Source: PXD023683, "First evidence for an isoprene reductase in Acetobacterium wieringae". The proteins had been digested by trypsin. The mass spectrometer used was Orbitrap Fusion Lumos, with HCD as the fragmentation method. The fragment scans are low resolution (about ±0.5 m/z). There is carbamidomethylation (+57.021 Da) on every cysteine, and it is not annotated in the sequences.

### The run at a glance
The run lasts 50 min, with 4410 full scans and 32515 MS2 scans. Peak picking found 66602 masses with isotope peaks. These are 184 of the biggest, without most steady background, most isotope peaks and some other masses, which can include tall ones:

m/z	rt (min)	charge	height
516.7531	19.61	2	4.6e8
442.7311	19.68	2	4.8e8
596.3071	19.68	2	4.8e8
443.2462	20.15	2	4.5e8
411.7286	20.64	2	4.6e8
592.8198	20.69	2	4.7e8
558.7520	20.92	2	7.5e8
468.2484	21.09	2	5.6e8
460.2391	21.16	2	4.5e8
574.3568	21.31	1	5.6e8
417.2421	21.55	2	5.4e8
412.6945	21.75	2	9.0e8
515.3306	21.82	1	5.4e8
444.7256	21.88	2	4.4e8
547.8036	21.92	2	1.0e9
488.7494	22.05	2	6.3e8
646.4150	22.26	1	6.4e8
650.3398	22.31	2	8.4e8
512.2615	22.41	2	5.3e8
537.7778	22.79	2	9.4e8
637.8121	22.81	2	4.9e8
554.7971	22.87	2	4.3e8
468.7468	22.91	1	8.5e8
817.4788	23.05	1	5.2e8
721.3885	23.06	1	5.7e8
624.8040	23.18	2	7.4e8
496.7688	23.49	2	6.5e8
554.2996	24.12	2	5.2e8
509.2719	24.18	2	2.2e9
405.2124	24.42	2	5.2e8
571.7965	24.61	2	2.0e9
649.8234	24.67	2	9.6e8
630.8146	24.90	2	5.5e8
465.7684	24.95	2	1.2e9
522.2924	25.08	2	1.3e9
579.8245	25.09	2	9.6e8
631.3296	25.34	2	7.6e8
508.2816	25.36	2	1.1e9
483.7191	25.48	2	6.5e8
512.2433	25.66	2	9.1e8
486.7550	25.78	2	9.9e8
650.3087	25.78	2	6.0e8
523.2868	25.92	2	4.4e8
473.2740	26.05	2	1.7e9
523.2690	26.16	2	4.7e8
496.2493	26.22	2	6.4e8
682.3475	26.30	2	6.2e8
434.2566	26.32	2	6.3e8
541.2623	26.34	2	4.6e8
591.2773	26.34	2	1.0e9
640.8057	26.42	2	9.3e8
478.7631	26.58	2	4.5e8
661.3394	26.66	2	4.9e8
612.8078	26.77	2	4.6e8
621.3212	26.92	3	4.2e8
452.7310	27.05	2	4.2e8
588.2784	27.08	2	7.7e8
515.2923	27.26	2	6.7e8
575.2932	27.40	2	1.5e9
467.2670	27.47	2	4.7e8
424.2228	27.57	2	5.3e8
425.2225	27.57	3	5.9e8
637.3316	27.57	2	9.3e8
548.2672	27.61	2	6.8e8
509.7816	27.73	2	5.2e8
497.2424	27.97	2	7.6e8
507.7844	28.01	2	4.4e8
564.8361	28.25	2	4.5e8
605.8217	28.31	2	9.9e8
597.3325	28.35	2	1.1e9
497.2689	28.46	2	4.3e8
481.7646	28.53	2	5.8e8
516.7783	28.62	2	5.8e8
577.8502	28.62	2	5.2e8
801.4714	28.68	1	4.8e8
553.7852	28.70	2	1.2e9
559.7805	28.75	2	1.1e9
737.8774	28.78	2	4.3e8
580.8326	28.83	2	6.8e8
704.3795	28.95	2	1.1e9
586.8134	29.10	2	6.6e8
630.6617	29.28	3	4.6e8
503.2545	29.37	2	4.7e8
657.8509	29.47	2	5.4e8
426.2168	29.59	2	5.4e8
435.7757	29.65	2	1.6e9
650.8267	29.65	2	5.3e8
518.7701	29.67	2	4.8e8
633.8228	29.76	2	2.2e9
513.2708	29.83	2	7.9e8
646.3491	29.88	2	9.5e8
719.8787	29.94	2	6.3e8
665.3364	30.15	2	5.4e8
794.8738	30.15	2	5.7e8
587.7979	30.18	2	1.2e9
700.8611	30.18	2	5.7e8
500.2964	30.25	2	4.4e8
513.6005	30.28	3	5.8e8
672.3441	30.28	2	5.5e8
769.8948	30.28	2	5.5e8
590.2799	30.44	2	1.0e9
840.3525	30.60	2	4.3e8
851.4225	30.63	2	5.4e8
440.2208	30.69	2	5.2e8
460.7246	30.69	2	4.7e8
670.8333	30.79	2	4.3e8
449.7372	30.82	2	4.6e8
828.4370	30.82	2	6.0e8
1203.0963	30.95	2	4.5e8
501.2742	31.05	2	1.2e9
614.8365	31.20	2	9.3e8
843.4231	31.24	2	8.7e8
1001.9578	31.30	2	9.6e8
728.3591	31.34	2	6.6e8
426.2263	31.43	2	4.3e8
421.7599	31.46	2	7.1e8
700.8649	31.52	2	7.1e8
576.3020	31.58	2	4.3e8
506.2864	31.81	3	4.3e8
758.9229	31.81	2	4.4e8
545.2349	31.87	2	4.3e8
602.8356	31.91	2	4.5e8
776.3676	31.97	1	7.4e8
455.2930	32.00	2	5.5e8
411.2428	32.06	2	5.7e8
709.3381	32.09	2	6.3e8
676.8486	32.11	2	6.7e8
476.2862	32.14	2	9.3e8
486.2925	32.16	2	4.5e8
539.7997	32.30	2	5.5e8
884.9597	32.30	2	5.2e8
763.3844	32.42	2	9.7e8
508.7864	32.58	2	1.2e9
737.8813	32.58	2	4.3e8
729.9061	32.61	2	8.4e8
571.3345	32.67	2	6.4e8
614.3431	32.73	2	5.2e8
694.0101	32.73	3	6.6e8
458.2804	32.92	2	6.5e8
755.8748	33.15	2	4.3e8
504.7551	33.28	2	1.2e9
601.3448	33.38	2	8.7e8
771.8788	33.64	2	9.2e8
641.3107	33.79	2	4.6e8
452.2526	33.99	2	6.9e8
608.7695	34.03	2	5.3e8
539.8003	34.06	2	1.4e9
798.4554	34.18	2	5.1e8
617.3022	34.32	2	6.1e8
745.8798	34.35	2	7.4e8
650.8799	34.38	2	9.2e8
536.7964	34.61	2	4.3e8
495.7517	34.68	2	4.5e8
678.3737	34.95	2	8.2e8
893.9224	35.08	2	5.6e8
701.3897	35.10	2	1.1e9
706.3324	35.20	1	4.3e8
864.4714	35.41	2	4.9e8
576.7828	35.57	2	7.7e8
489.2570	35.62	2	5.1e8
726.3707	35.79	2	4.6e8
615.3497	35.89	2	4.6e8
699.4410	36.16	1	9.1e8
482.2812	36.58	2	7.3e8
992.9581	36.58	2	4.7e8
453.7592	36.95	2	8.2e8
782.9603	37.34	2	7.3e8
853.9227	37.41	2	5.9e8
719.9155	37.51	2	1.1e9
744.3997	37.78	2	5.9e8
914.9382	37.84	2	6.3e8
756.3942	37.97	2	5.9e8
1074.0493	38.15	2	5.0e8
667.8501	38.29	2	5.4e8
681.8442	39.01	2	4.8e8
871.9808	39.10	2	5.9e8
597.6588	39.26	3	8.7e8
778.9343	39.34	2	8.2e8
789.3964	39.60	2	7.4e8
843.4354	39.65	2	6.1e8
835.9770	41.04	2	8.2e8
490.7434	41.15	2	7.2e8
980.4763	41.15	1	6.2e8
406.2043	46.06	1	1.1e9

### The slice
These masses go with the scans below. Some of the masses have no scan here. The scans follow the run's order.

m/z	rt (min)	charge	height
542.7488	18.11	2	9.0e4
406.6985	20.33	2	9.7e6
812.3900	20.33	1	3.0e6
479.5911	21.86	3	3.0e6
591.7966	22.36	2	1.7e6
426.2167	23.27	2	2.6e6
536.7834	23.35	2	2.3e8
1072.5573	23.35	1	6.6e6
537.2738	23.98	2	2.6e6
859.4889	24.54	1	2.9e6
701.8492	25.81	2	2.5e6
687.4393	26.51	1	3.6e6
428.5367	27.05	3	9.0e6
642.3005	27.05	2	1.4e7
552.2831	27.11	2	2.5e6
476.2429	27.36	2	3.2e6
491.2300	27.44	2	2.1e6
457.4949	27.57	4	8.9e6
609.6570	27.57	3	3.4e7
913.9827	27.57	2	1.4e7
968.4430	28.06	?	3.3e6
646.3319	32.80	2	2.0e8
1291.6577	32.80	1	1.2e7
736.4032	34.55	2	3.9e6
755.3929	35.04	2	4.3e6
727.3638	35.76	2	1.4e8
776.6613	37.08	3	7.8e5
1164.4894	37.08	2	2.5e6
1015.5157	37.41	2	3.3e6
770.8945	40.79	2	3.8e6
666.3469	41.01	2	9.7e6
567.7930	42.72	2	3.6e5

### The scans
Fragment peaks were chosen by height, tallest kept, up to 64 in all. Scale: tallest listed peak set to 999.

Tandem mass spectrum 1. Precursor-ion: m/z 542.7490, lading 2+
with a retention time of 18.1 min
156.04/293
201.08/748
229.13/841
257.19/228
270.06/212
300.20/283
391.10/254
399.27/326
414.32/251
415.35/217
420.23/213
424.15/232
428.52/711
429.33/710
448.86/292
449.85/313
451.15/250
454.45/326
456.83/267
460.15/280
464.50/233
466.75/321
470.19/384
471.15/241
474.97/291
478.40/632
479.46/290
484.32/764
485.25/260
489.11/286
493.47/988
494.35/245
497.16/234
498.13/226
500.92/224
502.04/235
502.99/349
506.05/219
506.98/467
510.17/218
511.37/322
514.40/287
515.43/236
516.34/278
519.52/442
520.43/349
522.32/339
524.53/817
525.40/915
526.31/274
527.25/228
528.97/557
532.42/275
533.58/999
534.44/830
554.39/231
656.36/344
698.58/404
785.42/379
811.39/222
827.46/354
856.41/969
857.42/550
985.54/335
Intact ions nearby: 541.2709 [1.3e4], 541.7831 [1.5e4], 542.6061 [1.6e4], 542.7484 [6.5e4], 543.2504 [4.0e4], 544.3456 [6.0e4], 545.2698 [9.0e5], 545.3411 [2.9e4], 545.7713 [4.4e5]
Match: VEAEEKENH
Assignment confidence: 0.99
Peaks accounted for:
- 533.58: precursor-H2O++
- 493.47: y(8)++
- 856.41: y(7)
- 229.13: b(2)
- 201.08: a(2)
- 857.42: y(7) M+1
- 785.42: y(6)
- 656.36: y(5)
- 985.54: y(8)
- 399.27: y(3)
- 156.04: y(1)
- 300.20: b(3)
- 270.06: y(2)

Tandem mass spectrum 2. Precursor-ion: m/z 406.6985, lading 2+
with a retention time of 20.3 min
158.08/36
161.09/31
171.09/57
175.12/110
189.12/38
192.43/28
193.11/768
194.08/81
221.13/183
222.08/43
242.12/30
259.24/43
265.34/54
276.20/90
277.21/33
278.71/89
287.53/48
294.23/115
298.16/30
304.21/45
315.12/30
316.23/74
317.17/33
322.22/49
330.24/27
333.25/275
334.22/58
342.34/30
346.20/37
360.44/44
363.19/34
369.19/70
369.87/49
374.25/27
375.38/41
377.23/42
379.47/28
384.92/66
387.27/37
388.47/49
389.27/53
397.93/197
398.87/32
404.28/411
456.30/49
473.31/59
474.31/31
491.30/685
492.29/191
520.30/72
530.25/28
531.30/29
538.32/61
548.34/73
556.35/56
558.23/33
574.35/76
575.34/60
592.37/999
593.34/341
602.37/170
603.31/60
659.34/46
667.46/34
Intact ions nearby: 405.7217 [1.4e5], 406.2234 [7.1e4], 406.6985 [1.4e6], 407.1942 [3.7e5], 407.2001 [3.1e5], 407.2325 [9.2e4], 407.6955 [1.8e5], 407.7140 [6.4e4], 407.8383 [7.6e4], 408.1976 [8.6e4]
Match: GYTSAGTR
Assignment confidence: 0.99
Peaks accounted for:
- 592.37: y(6)
- 193.11: a(2)
- 491.30: y(5)
- 404.28: y(4)
- 593.34: y(6) M+1
- 333.25: y(3)
- 397.93: precursor-H2O++
- 492.29: y(5) M+1
- 221.13: b(2)
- 294.23: a(3)
- 175.12: y(1)
- 276.20: y(2)
- 574.35: y(6)-H2O
- 316.23: y(3)-NH3
- 473.31: y(5)-H2O
- 322.22: b(3)
- 304.21: b(3)-H2O
- 387.27: y(4)-NH3

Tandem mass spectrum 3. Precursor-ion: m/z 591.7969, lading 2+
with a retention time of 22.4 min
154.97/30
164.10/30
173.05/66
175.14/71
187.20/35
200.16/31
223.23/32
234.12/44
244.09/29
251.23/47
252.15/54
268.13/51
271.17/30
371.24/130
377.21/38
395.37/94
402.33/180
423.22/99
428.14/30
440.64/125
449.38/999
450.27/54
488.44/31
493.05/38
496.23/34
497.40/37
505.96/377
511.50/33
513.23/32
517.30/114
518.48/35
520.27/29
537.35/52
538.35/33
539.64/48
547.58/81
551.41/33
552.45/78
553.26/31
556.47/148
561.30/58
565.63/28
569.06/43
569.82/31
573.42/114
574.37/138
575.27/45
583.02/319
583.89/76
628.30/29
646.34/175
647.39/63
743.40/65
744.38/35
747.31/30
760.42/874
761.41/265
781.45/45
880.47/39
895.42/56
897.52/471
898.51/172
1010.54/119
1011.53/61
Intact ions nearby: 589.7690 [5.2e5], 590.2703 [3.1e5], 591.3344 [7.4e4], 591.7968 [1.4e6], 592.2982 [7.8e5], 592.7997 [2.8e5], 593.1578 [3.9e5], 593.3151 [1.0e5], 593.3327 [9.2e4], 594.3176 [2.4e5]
Match: ATLHNEDNIR
Assignment confidence: 0.99
Peaks accounted for:
- 449.38: y(7)++
- 760.42: y(6)
- 897.52: y(7)
- 505.96: y(8)++
- 583.02: precursor-H2O++
- 761.41: y(6) M+1
- 402.33: y(3)
- 646.34: y(5)
- 898.51: y(7) M+1
- 556.47: y(9)++
- 1010.54: y(8)
- 517.30: y(4)
- 423.22: b(4)
- 395.37: a(4)
- 547.58: y(9)-H2O++
- 175.14: y(1)
- 173.05: b(2)
- 743.40: y(6)-NH3
- 647.39: y(5) M+1
- 1011.53: y(8) M+1
- 895.42: b(8)
- 537.35: b(5)
- 268.13: b(3)-H2O
- 781.45: b(7)
- 880.47: y(7)-NH3
- 518.48: y(4) M+1
- 744.38: y(6)-NH3 M+1
- 271.17: y(2)-NH3
- 520.27: b(5)-NH3
- 628.30: y(5)-H2O

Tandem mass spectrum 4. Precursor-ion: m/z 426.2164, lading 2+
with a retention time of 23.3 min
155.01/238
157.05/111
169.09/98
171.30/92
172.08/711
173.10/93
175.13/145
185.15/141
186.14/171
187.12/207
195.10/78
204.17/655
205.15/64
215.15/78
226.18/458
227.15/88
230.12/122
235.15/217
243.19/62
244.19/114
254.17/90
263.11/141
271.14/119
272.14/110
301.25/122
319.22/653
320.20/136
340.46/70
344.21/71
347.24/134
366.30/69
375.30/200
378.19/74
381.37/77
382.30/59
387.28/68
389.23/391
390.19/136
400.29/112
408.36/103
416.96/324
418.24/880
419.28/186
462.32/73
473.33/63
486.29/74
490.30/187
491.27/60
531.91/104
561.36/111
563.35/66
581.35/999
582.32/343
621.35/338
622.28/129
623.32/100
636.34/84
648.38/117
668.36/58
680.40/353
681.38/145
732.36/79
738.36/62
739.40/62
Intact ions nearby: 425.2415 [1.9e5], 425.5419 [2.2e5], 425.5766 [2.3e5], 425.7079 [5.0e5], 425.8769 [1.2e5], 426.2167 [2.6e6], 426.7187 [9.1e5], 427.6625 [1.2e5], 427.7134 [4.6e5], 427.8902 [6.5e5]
Match: GNVYVDGK
Assignment confidence: 0.99
Peaks accounted for:
- 581.35: y(5)
- 418.24: y(4)
- 172.08: b(2)
- 204.17: y(2)
- 319.22: y(3)
- 680.40: y(6)
- 582.32: y(5) M+1
- 416.96: precursor-H2O++
- 155.01: b(2)-NH3
- 187.12: y(2)-NH3
- 419.28: y(4) M+1
- 186.14: y(2)-H2O
- 681.38: y(6) M+1
- 271.14: b(3)
- 648.38: b(6)
- 400.29: y(4)-H2O
- 254.17: b(3)-NH3
- 563.35: y(5)-H2O
- 243.19: a(3)

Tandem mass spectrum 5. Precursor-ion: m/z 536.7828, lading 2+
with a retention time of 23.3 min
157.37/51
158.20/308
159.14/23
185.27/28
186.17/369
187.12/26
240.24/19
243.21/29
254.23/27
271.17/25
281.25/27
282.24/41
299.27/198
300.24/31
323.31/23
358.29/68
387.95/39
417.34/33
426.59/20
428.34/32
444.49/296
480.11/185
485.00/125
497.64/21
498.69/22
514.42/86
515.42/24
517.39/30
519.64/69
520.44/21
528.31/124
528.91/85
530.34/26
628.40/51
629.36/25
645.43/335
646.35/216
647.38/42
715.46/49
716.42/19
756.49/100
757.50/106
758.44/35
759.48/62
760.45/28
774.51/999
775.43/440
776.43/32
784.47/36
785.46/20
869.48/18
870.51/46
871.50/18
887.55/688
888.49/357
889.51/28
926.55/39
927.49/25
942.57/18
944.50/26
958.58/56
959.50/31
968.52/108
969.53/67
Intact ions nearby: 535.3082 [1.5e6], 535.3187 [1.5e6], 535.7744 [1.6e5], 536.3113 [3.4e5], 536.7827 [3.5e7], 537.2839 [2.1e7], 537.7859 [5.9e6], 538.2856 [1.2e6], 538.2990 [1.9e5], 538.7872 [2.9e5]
Match: NAIEMRPNK
Assignment confidence: 0.99
Peaks accounted for:
- 774.51: y(6)
- 887.55: y(7)
- 775.43: y(6) M+1
- 186.17: b(2)
- 888.49: y(7) M+1
- 645.43: y(5)
- 158.20: a(2)
- 444.49: y(7)++
- 299.27: b(3)
- 480.11: y(8)++
- 757.50: y(6)-NH3
- 756.49: y(6)-H2O
- 514.42: y(4)
- 358.29: y(3)
- 958.58: y(8)
- 628.40: y(5)-NH3
- 715.46: b(6)
- 870.51: y(7)-NH3
- 282.24: b(3)-NH3
- 926.55: b(8)
- 784.47: a(7)
- 758.44: y(6)-NH3 M+1
- 428.34: b(4)
- 959.50: y(8) M+1
- 243.21: y(2)-H2O
- 281.25: b(3)-H2O
- 271.17: a(3)
- 629.36: y(5)-NH3 M+1
- 927.49: b(8) M+1
- 515.42: y(4) M+1
- 323.31: y(5)++
- 716.42: b(6) M+1
- 871.50: y(7)-NH3 M+1

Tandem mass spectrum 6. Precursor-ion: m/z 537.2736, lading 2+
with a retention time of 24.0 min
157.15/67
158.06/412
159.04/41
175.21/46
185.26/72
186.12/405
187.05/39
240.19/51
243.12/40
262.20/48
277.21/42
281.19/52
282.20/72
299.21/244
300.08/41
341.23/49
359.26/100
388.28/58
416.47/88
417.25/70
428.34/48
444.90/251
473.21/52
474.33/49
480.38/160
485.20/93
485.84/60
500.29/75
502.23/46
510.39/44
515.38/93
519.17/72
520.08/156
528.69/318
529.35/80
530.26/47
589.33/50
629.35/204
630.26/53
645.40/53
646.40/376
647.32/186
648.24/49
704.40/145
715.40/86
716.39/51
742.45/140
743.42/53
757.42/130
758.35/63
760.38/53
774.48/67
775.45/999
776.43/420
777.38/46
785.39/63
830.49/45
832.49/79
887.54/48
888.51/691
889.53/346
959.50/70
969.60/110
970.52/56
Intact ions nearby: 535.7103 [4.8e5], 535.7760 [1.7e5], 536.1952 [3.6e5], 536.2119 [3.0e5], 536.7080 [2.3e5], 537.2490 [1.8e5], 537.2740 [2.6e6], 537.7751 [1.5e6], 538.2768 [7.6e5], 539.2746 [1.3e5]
Relative to scan 5, this peptide measures about 0.98 Da heavier. Shared peaks include that scan's b(2), b(3), b(4), b(6), y(7)++ and y(8)++.
Match: NAIEMRPN(deam)K
Assignment confidence: 0.95
Peaks accounted for:
- 775.45: y(6)
- 888.51: y(7)
- 776.43: y(6) M+1
- 158.06: a(2)
- 186.12: b(2)
- 646.40: y(5)
- 889.53: y(7) M+1
- 528.69: precursor-H2O++
- 444.90: y(7)++
- 299.21: b(3)
- 629.35: y(5)-NH3
- 647.32: y(5) M+1
- 480.38: y(8)++
- 757.42: y(6)-H2O
- 359.26: y(3)
- 515.38: y(4)
- 715.40: b(6)
- 282.20: b(3)-NH3
- 959.50: y(8)
- 388.28: y(6)++
- 630.26: y(5)-NH3 M+1
- 281.19: b(3)-H2O
- 716.39: b(6) M+1
- 341.23: y(3)-H2O
- 428.34: b(4)
- 262.20: y(2)

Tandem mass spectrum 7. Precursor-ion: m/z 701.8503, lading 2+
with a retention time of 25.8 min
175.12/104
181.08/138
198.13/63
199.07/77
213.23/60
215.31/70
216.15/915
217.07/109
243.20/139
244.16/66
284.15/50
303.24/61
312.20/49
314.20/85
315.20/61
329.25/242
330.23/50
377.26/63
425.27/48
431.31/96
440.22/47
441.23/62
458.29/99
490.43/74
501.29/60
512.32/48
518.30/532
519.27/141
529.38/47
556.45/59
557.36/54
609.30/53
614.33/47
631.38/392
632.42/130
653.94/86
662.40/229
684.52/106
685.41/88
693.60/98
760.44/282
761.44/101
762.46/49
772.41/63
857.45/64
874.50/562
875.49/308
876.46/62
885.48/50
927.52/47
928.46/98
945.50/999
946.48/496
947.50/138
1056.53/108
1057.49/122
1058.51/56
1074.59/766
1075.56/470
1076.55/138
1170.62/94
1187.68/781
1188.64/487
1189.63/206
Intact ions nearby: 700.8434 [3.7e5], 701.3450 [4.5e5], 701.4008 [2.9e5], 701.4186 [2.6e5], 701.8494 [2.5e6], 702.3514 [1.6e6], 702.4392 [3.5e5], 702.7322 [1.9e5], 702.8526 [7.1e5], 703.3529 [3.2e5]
Match: SQLEANEISQQR
Assignment confidence: 0.99
Peaks accounted for:
- 945.50: y(8)
- 216.15: b(2)
- 1187.68: y(10)
- 1074.59: y(9)
- 874.50: y(7)
- 518.30: y(4)
- 946.48: y(8) M+1
- 1188.64: y(10) M+1
- 1075.56: y(9) M+1
- 631.38: y(5)
- 875.49: y(7) M+1
- 760.44: y(6)
- 329.25: b(3)
- 519.27: y(4) M+1
- 632.42: y(5) M+1
- 1057.49: y(9)-NH3
- 1056.53: y(9)-H2O
- 175.12: y(1)
- 761.44: y(6) M+1
- 458.29: b(4)
- 928.46: y(8)-NH3
- 431.31: y(3)
- 1170.62: y(10)-NH3
- 199.07: b(2)-NH3
- 772.41: b(7)
- 198.13: b(2)-H2O
- 441.23: b(4)-NH3
- 303.24: y(2)
- 1058.51: y(9)-NH3 M+1
- 885.48: b(8)
- 312.20: b(3)-NH3
- 512.32: b(5)-NH3
- 529.38: b(5)
- 927.52: y(8)-H2O
- 440.22: b(4)-H2O
- 614.33: y(5)-NH3

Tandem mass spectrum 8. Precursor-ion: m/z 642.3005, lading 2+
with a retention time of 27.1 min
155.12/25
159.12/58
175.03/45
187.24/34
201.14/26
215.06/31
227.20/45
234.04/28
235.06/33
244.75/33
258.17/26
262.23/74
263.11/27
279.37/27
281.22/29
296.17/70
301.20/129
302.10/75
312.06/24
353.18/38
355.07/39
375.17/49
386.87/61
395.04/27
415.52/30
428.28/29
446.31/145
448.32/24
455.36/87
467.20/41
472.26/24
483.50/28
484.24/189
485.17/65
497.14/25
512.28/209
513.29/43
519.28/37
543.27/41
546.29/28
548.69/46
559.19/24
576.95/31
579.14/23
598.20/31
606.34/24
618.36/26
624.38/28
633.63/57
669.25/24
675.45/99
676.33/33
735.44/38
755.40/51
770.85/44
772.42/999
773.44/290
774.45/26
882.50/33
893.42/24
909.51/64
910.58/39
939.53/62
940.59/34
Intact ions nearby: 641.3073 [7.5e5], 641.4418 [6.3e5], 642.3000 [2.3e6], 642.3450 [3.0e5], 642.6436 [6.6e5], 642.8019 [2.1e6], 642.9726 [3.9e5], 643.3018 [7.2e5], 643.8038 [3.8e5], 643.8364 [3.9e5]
Match: MGWHPGVAGESR
Assignment confidence: 0.99
Peaks accounted for:
- 772.42: y(8)
- 773.44: y(8) M+1
- 512.28: b(4)
- 484.24: a(4)
- 446.31: y(9)-H2O++
- 675.45: y(7)
- 455.36: y(9)++
- 262.23: y(2)
- 909.51: y(9)
- 159.12: Imm-W
- 755.40: y(8)-NH3
- 375.17: b(3)
- 513.29: b(4) M+1
- 910.58: y(9) M+1
- 519.28: y(5)
- 676.33: y(7) M+1
- 618.36: y(6)
- 448.32: y(4)
- 893.42: b(9)

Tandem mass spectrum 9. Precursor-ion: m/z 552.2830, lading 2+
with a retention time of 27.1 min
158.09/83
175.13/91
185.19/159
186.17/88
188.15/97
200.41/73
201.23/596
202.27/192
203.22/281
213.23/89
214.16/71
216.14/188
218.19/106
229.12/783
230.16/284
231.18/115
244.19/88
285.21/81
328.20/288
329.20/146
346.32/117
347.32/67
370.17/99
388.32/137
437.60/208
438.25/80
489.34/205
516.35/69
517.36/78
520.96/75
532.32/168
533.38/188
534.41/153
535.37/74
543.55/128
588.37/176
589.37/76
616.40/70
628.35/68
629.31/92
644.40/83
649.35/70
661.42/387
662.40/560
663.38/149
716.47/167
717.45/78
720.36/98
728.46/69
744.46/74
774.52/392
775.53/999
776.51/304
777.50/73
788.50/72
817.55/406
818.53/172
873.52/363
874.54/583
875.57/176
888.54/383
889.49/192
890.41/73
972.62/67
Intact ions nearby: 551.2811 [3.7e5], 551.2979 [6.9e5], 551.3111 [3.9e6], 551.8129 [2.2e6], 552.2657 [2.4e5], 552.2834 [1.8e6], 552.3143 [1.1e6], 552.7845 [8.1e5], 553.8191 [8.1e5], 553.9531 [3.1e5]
Match: NTATQVWQR
Assignment confidence: 0.90
Peaks accounted for:
- 817.55: y(6)
- 888.54: y(7)
- 489.34: y(3)
- 889.49: y(7) M+1
- 216.14: b(2)
- 588.37: y(4)
- 818.53: y(6) M+1
- 716.47: y(5)
- 388.32: b(4)
- 543.55: precursor-H2O++
- 370.17: b(4)-H2O
- 188.15: a(2)
- 175.13: y(1)
- 285.21: y(2)-H2O
- 717.45: y(5) M+1
- 589.37: y(4) M+1
- 516.35: b(5)
- 972.62: y(8)-NH3

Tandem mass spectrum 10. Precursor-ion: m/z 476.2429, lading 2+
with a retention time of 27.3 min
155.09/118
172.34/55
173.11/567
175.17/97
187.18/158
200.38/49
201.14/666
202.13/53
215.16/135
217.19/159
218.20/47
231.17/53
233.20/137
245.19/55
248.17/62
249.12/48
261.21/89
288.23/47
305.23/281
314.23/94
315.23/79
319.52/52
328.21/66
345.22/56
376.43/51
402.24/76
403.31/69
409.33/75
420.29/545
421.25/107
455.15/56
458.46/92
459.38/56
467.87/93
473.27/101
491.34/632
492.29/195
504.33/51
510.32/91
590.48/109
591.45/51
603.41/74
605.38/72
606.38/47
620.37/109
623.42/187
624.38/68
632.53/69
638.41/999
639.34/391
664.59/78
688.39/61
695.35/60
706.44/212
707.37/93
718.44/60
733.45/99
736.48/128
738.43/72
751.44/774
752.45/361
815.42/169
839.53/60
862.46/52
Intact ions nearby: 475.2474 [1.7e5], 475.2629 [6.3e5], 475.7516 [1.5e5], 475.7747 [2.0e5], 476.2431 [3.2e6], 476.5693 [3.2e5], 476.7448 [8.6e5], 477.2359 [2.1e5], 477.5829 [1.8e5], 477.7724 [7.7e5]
Match: AEIFAN(deam)GTK
Assignment confidence: 0.99
Peaks accounted for:
- 638.41: y(6)
- 751.44: y(7)
- 201.14: b(2)
- 491.34: y(5)
- 173.11: a(2)
- 420.29: y(4)
- 639.34: y(6) M+1
- 752.45: y(7) M+1
- 305.23: y(3)
- 492.29: y(5) M+1
- 620.37: y(6)-H2O
- 421.25: y(4) M+1
- 473.27: y(5)-H2O
- 733.45: y(7)-H2O
- 314.23: b(3)
- 402.24: y(4)-H2O
- 248.17: y(2)
- 231.17: y(2)-NH3
- 862.46: y(8)-H2O
- 504.33: a(5)
- 288.23: y(3)-NH3

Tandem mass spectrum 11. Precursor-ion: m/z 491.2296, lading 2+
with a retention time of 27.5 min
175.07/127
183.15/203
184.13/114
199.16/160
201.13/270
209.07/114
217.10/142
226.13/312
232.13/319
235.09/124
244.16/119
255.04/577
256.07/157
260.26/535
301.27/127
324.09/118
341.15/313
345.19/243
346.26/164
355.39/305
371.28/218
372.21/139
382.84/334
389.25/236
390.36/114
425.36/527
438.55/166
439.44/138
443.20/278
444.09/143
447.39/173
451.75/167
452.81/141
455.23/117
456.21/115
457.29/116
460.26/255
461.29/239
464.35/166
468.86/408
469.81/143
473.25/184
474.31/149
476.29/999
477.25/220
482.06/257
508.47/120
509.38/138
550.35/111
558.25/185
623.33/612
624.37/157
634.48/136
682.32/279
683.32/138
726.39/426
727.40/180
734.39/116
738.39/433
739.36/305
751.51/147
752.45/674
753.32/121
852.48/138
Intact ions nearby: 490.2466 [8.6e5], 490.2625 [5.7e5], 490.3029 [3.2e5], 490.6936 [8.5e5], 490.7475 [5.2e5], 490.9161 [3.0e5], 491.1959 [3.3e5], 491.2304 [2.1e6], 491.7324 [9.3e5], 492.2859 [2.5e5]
Match: ENDFSEIK
Assignment confidence: 0.95
Peaks accounted for:
- 476.29: y(4)
- 623.33: y(5)
- 260.26: y(2)
- 738.39: y(6)
- 341.15: b(3)-H2O
- 226.13: b(2)-H2O
- 389.25: y(3)
- 477.25: y(4) M+1
- 371.28: y(3)-H2O
- 624.37: y(5) M+1
- 852.48: y(7)
- 244.16: b(2)

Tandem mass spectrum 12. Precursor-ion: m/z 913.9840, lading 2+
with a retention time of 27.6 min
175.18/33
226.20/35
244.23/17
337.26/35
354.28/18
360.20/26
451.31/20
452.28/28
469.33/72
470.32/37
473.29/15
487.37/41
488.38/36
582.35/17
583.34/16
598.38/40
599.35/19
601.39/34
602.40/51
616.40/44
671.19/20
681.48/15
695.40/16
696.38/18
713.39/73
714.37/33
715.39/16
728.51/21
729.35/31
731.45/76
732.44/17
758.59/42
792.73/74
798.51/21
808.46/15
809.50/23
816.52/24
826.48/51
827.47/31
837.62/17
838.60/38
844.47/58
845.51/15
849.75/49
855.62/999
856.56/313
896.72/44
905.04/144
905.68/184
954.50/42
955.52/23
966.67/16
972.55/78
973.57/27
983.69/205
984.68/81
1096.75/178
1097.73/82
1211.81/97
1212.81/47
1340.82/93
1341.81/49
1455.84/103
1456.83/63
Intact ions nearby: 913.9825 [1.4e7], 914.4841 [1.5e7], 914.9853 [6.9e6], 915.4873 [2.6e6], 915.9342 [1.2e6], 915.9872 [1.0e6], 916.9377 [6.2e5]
Match: ENKDEDLKPGVNTLVR
Assignment confidence: 0.99
Peaks accounted for:
- 855.62: y(8)
- 856.56: y(8) M+1
- 983.69: y(9)
- 1096.75: y(10)
- 905.04: precursor-H2O++
- 1455.84: y(13)
- 1211.81: y(11)
- 1340.82: y(12)
- 1097.73: y(10) M+1
- 984.68: y(9) M+1
- 972.55: b(8)
- 731.45: b(6)
- 792.73: y(14)++
- 713.39: b(6)-H2O
- 469.33: b(4)-H2O
- 1456.83: y(13) M+1
- 844.47: b(7)
- 826.48: b(7)-H2O
- 602.40: y(5)
- 1341.81: y(12) M+1
- 849.75: y(15)++
- 1212.81: y(11) M+1
- 616.40: b(5)
- 758.59: y(7)
- 954.50: b(8)-H2O
- 487.37: b(4)
- 598.38: b(5)-H2O
- 838.60: y(8)-NH3
- 488.38: y(4)
- 226.20: b(2)-H2O
- 175.18: y(1)
- 973.57: b(8) M+1
- 816.52: a(7)
- 728.51: y(13)++
- 671.19: y(12)++
- 354.28: b(3)-H2O
- 837.62: y(8)-H2O
- 732.44: b(6) M+1
- 966.67: y(9)-NH3
- 845.51: b(7) M+1

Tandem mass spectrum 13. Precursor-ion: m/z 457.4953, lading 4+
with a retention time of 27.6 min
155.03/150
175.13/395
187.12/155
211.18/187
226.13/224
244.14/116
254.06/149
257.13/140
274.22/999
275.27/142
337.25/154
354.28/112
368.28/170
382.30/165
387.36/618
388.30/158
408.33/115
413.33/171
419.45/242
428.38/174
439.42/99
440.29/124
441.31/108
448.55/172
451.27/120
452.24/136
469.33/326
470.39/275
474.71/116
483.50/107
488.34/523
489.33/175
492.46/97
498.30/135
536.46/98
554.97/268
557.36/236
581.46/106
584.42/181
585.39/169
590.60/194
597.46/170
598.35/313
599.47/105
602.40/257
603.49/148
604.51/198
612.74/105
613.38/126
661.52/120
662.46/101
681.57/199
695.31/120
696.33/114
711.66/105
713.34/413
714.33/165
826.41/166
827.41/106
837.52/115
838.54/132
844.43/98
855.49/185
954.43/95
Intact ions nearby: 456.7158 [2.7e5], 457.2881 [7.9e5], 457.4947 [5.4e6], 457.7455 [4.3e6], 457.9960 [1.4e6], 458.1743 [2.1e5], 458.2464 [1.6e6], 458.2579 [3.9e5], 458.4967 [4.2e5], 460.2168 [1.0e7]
Same neutral mass as scan 12, in a different charge state and at about the same time. Recurring here: scan 12's b(7), y(1), y(4), y(5) and y(8).
Match: ENKDEDLKPGVNTLVR
Assignment confidence: 0.99
Peaks accounted for:
- 274.22: y(2)
- 387.36: y(3)
- 488.34: y(4)
- 713.34: b(6)-H2O
- 175.13: y(1)
- 554.97: b(10)-H2O++
- 602.40: y(5)
- 226.13: b(2)-H2O
- 604.51: b(11)-H2O++
- 855.49: y(8)
- 584.42: y(5)-H2O
- 489.33: y(4) M+1
- 428.38: y(8)++
- 826.41: b(7)-H2O
- 388.30: y(3) M+1
- 613.38: b(11)++
- 244.14: b(2)
- 844.43: b(7)
- 492.46: y(9)++
- 954.43: b(8)-H2O

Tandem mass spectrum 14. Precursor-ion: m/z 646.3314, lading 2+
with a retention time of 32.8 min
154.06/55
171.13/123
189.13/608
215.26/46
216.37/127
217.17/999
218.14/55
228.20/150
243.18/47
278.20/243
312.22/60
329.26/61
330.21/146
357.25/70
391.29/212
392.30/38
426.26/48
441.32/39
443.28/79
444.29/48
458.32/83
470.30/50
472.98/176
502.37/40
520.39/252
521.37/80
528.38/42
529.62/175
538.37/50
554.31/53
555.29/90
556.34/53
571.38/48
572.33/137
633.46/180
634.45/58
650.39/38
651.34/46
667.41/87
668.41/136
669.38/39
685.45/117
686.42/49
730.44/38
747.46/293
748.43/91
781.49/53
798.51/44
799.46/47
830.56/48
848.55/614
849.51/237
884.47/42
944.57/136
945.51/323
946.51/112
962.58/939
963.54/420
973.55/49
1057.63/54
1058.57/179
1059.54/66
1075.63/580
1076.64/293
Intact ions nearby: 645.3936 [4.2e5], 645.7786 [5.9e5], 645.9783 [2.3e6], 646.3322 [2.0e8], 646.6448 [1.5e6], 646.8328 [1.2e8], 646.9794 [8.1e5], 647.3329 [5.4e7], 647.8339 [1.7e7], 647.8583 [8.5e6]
Match: SELNTNLEIMK
Assignment confidence: 0.99
Peaks accounted for:
- 217.17: b(2)
- 962.58: y(8)
- 848.55: y(7)
- 189.13: a(2)
- 1075.63: y(9)
- 963.54: y(8) M+1
- 945.51: y(8)-NH3
- 1076.64: y(9) M+1
- 747.46: y(6)
- 520.39: y(4)
- 278.20: y(2)
- 849.51: y(7) M+1
- 391.29: y(3)
- 633.46: y(5)
- 1058.57: y(9)-NH3
- 472.98: y(8)-H2O++
- 330.21: b(3)
- 944.57: y(8)-H2O
- 946.51: y(8)-NH3 M+1
- 748.43: y(6) M+1
- 521.37: y(4) M+1
- 1059.54: y(9)-NH3 M+1
- 312.22: b(3)-H2O
- 634.45: y(5) M+1
- 1057.63: y(9)-H2O
- 538.37: y(9)++
- 444.29: b(4)
- 830.56: y(7)-H2O
- 426.26: b(4)-H2O
- 884.47: b(8)-NH3
- 528.38: b(5)-NH3
- 502.37: y(4)-H2O
- 392.30: y(3) M+1
- 730.44: y(6)-NH3

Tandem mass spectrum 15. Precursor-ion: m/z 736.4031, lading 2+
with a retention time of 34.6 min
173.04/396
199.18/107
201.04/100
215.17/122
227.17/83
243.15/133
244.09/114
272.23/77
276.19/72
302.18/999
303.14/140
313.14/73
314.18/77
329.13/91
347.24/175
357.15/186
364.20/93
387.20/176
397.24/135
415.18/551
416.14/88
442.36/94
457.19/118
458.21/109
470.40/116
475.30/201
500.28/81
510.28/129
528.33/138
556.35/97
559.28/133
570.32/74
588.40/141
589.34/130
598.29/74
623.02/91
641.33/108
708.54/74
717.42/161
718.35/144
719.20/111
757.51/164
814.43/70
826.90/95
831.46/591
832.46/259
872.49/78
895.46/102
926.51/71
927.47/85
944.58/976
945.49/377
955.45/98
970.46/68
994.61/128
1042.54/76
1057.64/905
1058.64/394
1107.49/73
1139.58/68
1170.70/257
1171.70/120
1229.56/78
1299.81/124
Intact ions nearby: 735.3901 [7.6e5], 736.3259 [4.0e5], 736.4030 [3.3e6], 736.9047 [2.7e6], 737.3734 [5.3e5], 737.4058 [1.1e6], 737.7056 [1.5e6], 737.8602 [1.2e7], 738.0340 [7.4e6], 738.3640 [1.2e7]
Match: TAEIIINEIQAEK
Assignment confidence: 0.99
Peaks accounted for:
- 302.18: b(3)
- 944.58: y(8)
- 1057.64: y(9)
- 831.46: y(7)
- 415.18: b(4)
- 173.04: b(2)
- 1058.64: y(9) M+1
- 945.49: y(8) M+1
- 832.46: y(7) M+1
- 1170.70: y(10)
- 475.30: y(4)
- 387.20: a(4)
- 347.24: y(3)
- 717.42: y(6)
- 588.40: y(5)
- 528.33: b(5)
- 397.24: b(4)-H2O
- 510.28: b(5)-H2O
- 1299.81: y(11)
- 1171.70: y(10) M+1
- 457.19: y(4)-H2O
- 641.33: b(6)
- 329.13: y(3)-H2O
- 416.14: b(4) M+1
- 500.28: a(5)
- 570.32: y(5)-H2O
- 276.19: y(2)
- 926.51: y(8)-H2O
- 814.43: y(7)-NH3

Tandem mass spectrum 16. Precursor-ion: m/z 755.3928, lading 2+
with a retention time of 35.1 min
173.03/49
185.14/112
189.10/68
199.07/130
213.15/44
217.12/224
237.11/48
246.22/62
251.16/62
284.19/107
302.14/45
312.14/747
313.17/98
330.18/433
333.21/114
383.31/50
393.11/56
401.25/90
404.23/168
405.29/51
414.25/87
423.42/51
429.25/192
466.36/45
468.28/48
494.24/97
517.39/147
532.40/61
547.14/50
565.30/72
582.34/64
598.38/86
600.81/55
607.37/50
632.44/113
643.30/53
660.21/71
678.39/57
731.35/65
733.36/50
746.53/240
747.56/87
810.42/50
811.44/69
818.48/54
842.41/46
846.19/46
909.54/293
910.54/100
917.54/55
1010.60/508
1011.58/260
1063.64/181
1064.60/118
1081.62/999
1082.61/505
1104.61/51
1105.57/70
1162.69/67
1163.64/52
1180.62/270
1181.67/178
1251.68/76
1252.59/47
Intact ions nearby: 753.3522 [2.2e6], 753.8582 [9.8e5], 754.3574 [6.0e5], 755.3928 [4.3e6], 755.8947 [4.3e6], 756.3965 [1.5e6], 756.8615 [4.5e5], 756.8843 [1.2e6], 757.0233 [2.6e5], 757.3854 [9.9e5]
Match: DTLVATYNDIASVK
Assignment confidence: 0.99
Peaks accounted for:
- 1081.62: y(10)
- 312.14: b(3)-H2O
- 1010.60: y(9)
- 1082.61: y(10) M+1
- 330.18: b(3)
- 909.54: y(8)
- 1180.62: y(11)
- 1011.58: y(9) M+1
- 217.12: b(2)
- 429.25: b(4)
- 1063.64: y(10)-H2O
- 1181.67: y(11) M+1
- 404.23: y(4)
- 517.39: y(5)
- 199.07: b(2)-H2O
- 333.21: y(3)
- 632.44: y(6)
- 910.54: y(8) M+1
- 401.25: a(4)
- 189.10: a(2)
- 1162.69: y(11)-H2O
- 246.22: y(2)
- 405.29: y(4) M+1
- 302.14: a(3)

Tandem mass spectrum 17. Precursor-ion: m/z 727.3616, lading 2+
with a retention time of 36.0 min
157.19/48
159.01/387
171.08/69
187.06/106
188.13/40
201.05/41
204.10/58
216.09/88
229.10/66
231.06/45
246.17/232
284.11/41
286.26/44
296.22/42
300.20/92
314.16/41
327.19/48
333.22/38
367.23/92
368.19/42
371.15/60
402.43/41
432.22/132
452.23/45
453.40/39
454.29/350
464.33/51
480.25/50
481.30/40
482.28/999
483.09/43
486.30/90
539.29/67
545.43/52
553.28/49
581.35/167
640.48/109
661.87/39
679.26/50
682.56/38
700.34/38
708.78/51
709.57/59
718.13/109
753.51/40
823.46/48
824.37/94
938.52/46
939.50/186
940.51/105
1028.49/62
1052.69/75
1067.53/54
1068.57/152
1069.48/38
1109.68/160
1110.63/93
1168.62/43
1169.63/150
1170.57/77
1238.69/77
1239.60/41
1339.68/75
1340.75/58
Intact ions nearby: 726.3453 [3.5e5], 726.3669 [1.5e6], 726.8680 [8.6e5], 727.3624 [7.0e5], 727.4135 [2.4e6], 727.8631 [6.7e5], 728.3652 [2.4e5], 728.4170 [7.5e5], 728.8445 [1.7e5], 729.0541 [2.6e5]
Match: NTEGLDALTSTFGK
Assignment confidence: 0.99
Peaks accounted for:
- 939.50: y(9)
- 1109.68: y(11)
- 640.48: y(6)
- 718.13: precursor-H2O++
- 187.06: y(2)-NH3
- 940.51: y(9) M+1
- 824.37: y(8)
- 1110.63: y(11) M+1
- 216.09: b(2)
- 1238.69: y(12)
- 1052.69: y(10)
- 1339.68: y(13)
- 539.29: y(5)
- 204.10: y(2)
- 1340.75: y(13) M+1
- 327.19: b(3)-H2O
- 452.23: y(4)
- 1239.60: y(12) M+1
- 753.51: y(7)
- 333.22: y(3)-H2O

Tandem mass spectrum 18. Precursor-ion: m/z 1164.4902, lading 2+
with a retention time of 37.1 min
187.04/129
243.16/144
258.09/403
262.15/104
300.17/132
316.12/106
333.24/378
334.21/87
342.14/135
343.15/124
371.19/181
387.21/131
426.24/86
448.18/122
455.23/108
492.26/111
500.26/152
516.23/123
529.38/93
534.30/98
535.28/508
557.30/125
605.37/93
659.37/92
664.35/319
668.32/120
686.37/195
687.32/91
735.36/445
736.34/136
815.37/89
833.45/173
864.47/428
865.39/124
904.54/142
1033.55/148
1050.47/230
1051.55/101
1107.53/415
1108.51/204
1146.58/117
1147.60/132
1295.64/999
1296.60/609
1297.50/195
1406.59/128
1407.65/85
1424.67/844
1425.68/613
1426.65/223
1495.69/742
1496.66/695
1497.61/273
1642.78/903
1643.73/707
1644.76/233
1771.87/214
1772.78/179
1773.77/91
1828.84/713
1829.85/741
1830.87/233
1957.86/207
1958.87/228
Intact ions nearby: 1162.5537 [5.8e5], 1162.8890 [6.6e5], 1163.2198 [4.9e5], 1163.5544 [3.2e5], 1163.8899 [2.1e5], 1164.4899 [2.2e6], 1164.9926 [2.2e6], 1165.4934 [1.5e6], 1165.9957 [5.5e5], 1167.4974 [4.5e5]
Match: AGELEGEFAEMGGWEAESDASR
Assignment confidence: 0.99
Peaks accounted for:
- 1295.64: y(12)
- 1642.78: y(15)
- 1424.67: y(13)
- 1495.69: y(14)
- 1829.85: y(17) M+1
- 1828.84: y(17)
- 1643.73: y(15) M+1
- 1496.66: y(14) M+1
- 1425.68: y(13) M+1
- 1296.60: y(12) M+1
- 535.28: y(5)
- 735.36: y(7)
- 864.47: y(8)
- 1107.53: y(10)
- 258.09: b(3)
- 333.24: y(3)
- 664.35: y(6)
- 1050.47: y(9)
- 1958.87: y(18) M+1
- 1771.87: y(16)
- 1957.86: y(18)
- 1108.51: y(10) M+1
- 686.37: b(7)
- 371.19: b(4)
- 1772.78: y(16) M+1
- 833.45: b(8)
- 500.26: b(5)
- 1033.55: b(10)
- 904.54: b(9)
- 736.34: y(7) M+1
- 1406.59: y(13)-H2O
- 557.30: b(6)
- 865.39: y(8) M+1
- 448.18: y(4)
- 668.32: b(7)-H2O
- 1146.58: b(11)-H2O or y(11)-H2O
- 262.15: y(2)
- 1051.55: y(9) M+1
- 529.38: a(6)
- 687.32: b(7) M+1
- 815.37: b(8)-H2O

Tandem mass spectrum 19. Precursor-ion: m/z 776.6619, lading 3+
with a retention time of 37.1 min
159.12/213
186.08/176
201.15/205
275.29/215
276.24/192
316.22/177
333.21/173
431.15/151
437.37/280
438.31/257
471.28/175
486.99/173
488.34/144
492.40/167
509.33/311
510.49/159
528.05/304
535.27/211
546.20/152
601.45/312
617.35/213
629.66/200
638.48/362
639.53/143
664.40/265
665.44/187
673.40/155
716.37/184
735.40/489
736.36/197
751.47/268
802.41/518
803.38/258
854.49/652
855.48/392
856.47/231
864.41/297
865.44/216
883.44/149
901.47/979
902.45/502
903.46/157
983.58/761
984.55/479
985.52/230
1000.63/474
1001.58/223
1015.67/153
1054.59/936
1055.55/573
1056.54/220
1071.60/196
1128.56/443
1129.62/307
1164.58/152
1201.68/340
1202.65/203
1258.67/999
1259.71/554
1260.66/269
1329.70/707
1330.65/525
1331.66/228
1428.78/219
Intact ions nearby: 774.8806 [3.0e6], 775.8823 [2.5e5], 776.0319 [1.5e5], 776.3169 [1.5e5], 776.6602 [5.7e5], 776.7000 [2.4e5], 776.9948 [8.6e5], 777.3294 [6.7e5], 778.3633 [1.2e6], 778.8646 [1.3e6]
Same neutral mass as scan 18, in a different charge state and at about the same time. The peaks in common include scan 18's y(3), y(5), y(6), y(7) and y(8).
Match: AGELEGEFAEMGGWEAESDASR
Assignment confidence: 0.90
Peaks accounted for:
- 735.40: y(7)
- 864.41: y(8)
- 664.40: y(6)
- 159.12: Imm-W
- 535.27: y(5)
- 736.36: y(7) M+1
- 316.22: y(3)-NH3
- 333.21: y(3)
- 1164.58: y(11) or b(11)
- 431.15: y(4)-NH3

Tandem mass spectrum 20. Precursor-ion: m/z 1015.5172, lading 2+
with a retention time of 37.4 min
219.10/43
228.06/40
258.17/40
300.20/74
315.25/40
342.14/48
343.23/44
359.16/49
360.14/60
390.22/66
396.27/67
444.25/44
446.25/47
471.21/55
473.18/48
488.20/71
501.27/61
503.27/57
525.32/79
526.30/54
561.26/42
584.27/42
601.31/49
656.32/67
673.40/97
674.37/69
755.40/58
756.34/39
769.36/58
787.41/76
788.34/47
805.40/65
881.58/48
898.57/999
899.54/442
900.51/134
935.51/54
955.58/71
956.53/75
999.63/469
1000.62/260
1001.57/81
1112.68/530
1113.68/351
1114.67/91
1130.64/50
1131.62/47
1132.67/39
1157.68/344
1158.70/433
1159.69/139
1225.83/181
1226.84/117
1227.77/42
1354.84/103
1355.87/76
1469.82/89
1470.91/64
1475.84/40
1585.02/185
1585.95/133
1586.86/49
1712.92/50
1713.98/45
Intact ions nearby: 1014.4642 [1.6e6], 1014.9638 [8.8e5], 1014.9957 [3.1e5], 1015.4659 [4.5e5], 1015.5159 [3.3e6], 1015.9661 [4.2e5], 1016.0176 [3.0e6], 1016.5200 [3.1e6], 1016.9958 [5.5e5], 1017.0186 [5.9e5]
Match: MSVQDDEILTPQGLINTR
Assignment confidence: 0.99
Peaks accounted for:
- 898.57: y(8)
- 1112.68: y(10)
- 999.63: y(9)
- 899.54: y(8) M+1
- 1113.68: y(10) M+1
- 1000.62: y(9) M+1
- 1585.02: y(14)
- 1225.83: y(11)
- 1585.95: y(14) M+1
- 1226.84: y(11) M+1
- 1354.84: y(12)
- 673.40: y(6)
- 1469.82: y(13)
- 787.41: b(7)-H2O
- 1355.87: y(12) M+1
- 300.20: b(3)-H2O
- 390.22: y(3)
- 805.40: b(7)
- 1470.91: y(13) M+1
- 503.27: y(4)
- 1712.92: y(15)
- 881.58: y(8)-NH3
- 446.25: b(4)
- 1713.98: y(15) M+1
- 219.10: b(2)
- 561.26: b(5)
- 258.17: y(2)-H2O

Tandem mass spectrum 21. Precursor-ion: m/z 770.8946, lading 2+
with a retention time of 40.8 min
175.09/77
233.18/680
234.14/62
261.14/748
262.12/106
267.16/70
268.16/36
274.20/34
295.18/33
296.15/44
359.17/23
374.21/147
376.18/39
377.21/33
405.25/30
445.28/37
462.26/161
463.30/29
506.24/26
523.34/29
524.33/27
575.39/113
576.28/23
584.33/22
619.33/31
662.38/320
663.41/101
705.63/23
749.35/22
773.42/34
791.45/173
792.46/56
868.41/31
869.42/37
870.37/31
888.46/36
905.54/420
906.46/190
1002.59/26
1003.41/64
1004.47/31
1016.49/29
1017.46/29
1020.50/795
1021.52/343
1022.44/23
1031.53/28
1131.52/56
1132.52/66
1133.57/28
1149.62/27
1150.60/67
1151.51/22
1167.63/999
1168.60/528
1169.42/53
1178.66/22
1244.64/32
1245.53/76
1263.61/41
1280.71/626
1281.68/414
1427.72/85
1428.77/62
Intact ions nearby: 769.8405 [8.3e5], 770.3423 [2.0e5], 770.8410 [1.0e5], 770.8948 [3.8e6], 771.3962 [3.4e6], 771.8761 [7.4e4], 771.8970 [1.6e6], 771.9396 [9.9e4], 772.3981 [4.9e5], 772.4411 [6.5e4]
Match: IFLFDNESLGMVR
Assignment confidence: 0.99
Peaks accounted for:
- 1167.63: y(10)
- 1020.50: y(9)
- 261.14: b(2)
- 233.18: a(2)
- 1280.71: y(11)
- 1168.60: y(10) M+1
- 905.54: y(8)
- 1281.68: y(11) M+1
- 1021.52: y(9) M+1
- 662.38: y(6)
- 906.46: y(8) M+1
- 791.45: y(7)
- 462.26: y(4)
- 374.21: b(3)
- 575.39: y(5)
- 663.41: y(6) M+1
- 1427.72: y(12)
- 175.09: y(1)
- 1150.60: y(10)-NH3
- 1003.41: y(9)-NH3
- 1428.77: y(12) M+1
- 792.46: y(7) M+1
- 1263.61: y(11)-NH3
- 445.28: y(4)-NH3
- 888.46: y(8)-NH3
- 274.20: y(2)
- 773.42: y(7)-H2O
- 619.33: b(5)-NH3
- 1004.47: y(9)-NH3 M+1
- 405.25: y(3)
- 463.30: y(4) M+1
- 1149.62: y(10)-H2O
- 1002.59: y(9)-H2O
- 576.28: y(5) M+1
- 584.33: y(10)++
- 1151.51: y(10)-NH3 M+1

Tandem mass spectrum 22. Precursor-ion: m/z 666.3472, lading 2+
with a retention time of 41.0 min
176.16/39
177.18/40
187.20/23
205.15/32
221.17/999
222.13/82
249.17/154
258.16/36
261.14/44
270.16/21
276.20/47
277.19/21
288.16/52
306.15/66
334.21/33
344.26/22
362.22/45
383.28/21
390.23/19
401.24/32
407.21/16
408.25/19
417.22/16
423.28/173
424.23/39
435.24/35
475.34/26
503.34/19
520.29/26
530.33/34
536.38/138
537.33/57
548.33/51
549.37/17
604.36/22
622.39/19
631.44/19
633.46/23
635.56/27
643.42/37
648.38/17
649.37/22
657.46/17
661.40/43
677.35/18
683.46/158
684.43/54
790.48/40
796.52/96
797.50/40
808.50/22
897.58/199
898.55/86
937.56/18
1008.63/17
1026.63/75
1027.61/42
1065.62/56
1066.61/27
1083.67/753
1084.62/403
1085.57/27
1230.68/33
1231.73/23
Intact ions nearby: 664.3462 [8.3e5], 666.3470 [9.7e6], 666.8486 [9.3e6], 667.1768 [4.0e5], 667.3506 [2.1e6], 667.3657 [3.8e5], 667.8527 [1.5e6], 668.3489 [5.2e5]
Match: TFGETLFLFEK
Assignment confidence: 0.99
Peaks accounted for:
- 221.17: a(2)
- 1083.67: y(9)
- 1084.62: y(9) M+1
- 897.58: y(7)
- 423.28: y(3)
- 683.46: y(5)
- 249.17: b(2)
- 536.38: y(4)
- 796.52: y(6)
- 898.55: y(7) M+1
- 1026.63: y(8)
- 306.15: b(3)
- 537.33: y(4) M+1
- 1065.62: y(9)-H2O
- 684.43: y(5) M+1
- 288.16: b(3)-H2O
- 276.20: y(2)
- 1027.61: y(8) M+1
- 797.50: y(6) M+1
- 424.23: y(3) M+1
- 258.16: y(2)-H2O
- 435.24: b(4)
- 1230.68: y(10)
- 1231.73: y(10) M+1
- 649.37: b(6)
- 1008.63: y(8)-H2O
- 417.22: b(4)-H2O

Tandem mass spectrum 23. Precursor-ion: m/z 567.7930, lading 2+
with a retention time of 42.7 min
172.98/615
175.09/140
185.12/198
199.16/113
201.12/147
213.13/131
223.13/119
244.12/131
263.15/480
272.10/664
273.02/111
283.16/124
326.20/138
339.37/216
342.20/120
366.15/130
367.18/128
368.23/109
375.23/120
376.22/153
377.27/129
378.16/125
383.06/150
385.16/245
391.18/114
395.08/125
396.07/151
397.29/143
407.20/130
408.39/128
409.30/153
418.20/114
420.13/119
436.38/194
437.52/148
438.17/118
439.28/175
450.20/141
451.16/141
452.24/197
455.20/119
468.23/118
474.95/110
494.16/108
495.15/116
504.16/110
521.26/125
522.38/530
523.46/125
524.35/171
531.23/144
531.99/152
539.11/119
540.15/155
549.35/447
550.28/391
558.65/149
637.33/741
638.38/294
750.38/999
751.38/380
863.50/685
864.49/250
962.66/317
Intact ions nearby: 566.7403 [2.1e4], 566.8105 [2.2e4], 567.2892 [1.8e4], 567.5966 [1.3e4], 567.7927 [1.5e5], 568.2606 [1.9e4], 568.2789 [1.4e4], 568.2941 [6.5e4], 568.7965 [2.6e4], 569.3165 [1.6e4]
Match: (carb)-EVLLDFAER
Assignment confidence: 0.70
Peaks accounted for:
- 750.38: y(6)
- 637.33: y(5)
- 863.50: y(7)
- 272.10: b(2)
- 172.98: b(1)
- 522.38: y(4)
- 751.38: y(6) M+1
- 962.66: y(8)
- 638.38: y(5) M+1
- 864.49: y(7) M+1
- 385.16: b(3)
- 175.09: y(1)
- 244.12: a(2)
- 523.46: y(4) M+1
- 375.23: y(3)

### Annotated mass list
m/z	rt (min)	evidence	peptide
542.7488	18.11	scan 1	VEAEEKENH
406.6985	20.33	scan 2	GYTSAGTR
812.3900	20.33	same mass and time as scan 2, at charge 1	GYTSAGTR
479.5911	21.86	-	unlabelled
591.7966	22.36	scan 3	ATLHNEDNIR
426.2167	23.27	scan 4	GNVYVDGK
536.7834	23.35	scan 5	NAIEMRPNK
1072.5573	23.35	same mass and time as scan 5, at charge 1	NAIEMRPNK
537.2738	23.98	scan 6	NAIEMRPN(deam)K
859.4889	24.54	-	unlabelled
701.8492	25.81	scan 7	SQLEANEISQQR
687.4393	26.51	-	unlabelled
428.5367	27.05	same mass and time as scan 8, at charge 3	MGWHPGVAGESR
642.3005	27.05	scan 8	MGWHPGVAGESR
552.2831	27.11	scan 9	NTATQVWQR
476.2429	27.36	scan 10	AEIFAN(deam)GTK
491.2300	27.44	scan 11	ENDFSEIK
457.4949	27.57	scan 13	ENKDEDLKPGVNTLVR
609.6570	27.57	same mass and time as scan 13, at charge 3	ENKDEDLKPGVNTLVR
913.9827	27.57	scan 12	ENKDEDLKPGVNTLVR
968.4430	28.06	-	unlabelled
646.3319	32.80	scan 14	SELNTNLEIMK
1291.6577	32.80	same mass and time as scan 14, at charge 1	SELNTNLEIMK
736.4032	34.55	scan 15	TAEIIINEIQAEK
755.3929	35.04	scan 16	DTLVATYNDIASVK
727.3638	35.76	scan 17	NTEGLDALTSTFGK
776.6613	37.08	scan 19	AGELEGEFAEMGGWEAESDASR
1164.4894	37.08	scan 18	AGELEGEFAEMGGWEAESDASR
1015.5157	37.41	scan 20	MSVQDDEILTPQGLINTR
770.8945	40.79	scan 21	IFLFDNESLGMVR
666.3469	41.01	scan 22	TFGETLFLFEK
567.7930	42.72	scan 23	(carb)-EVLLDFAER (uncertain)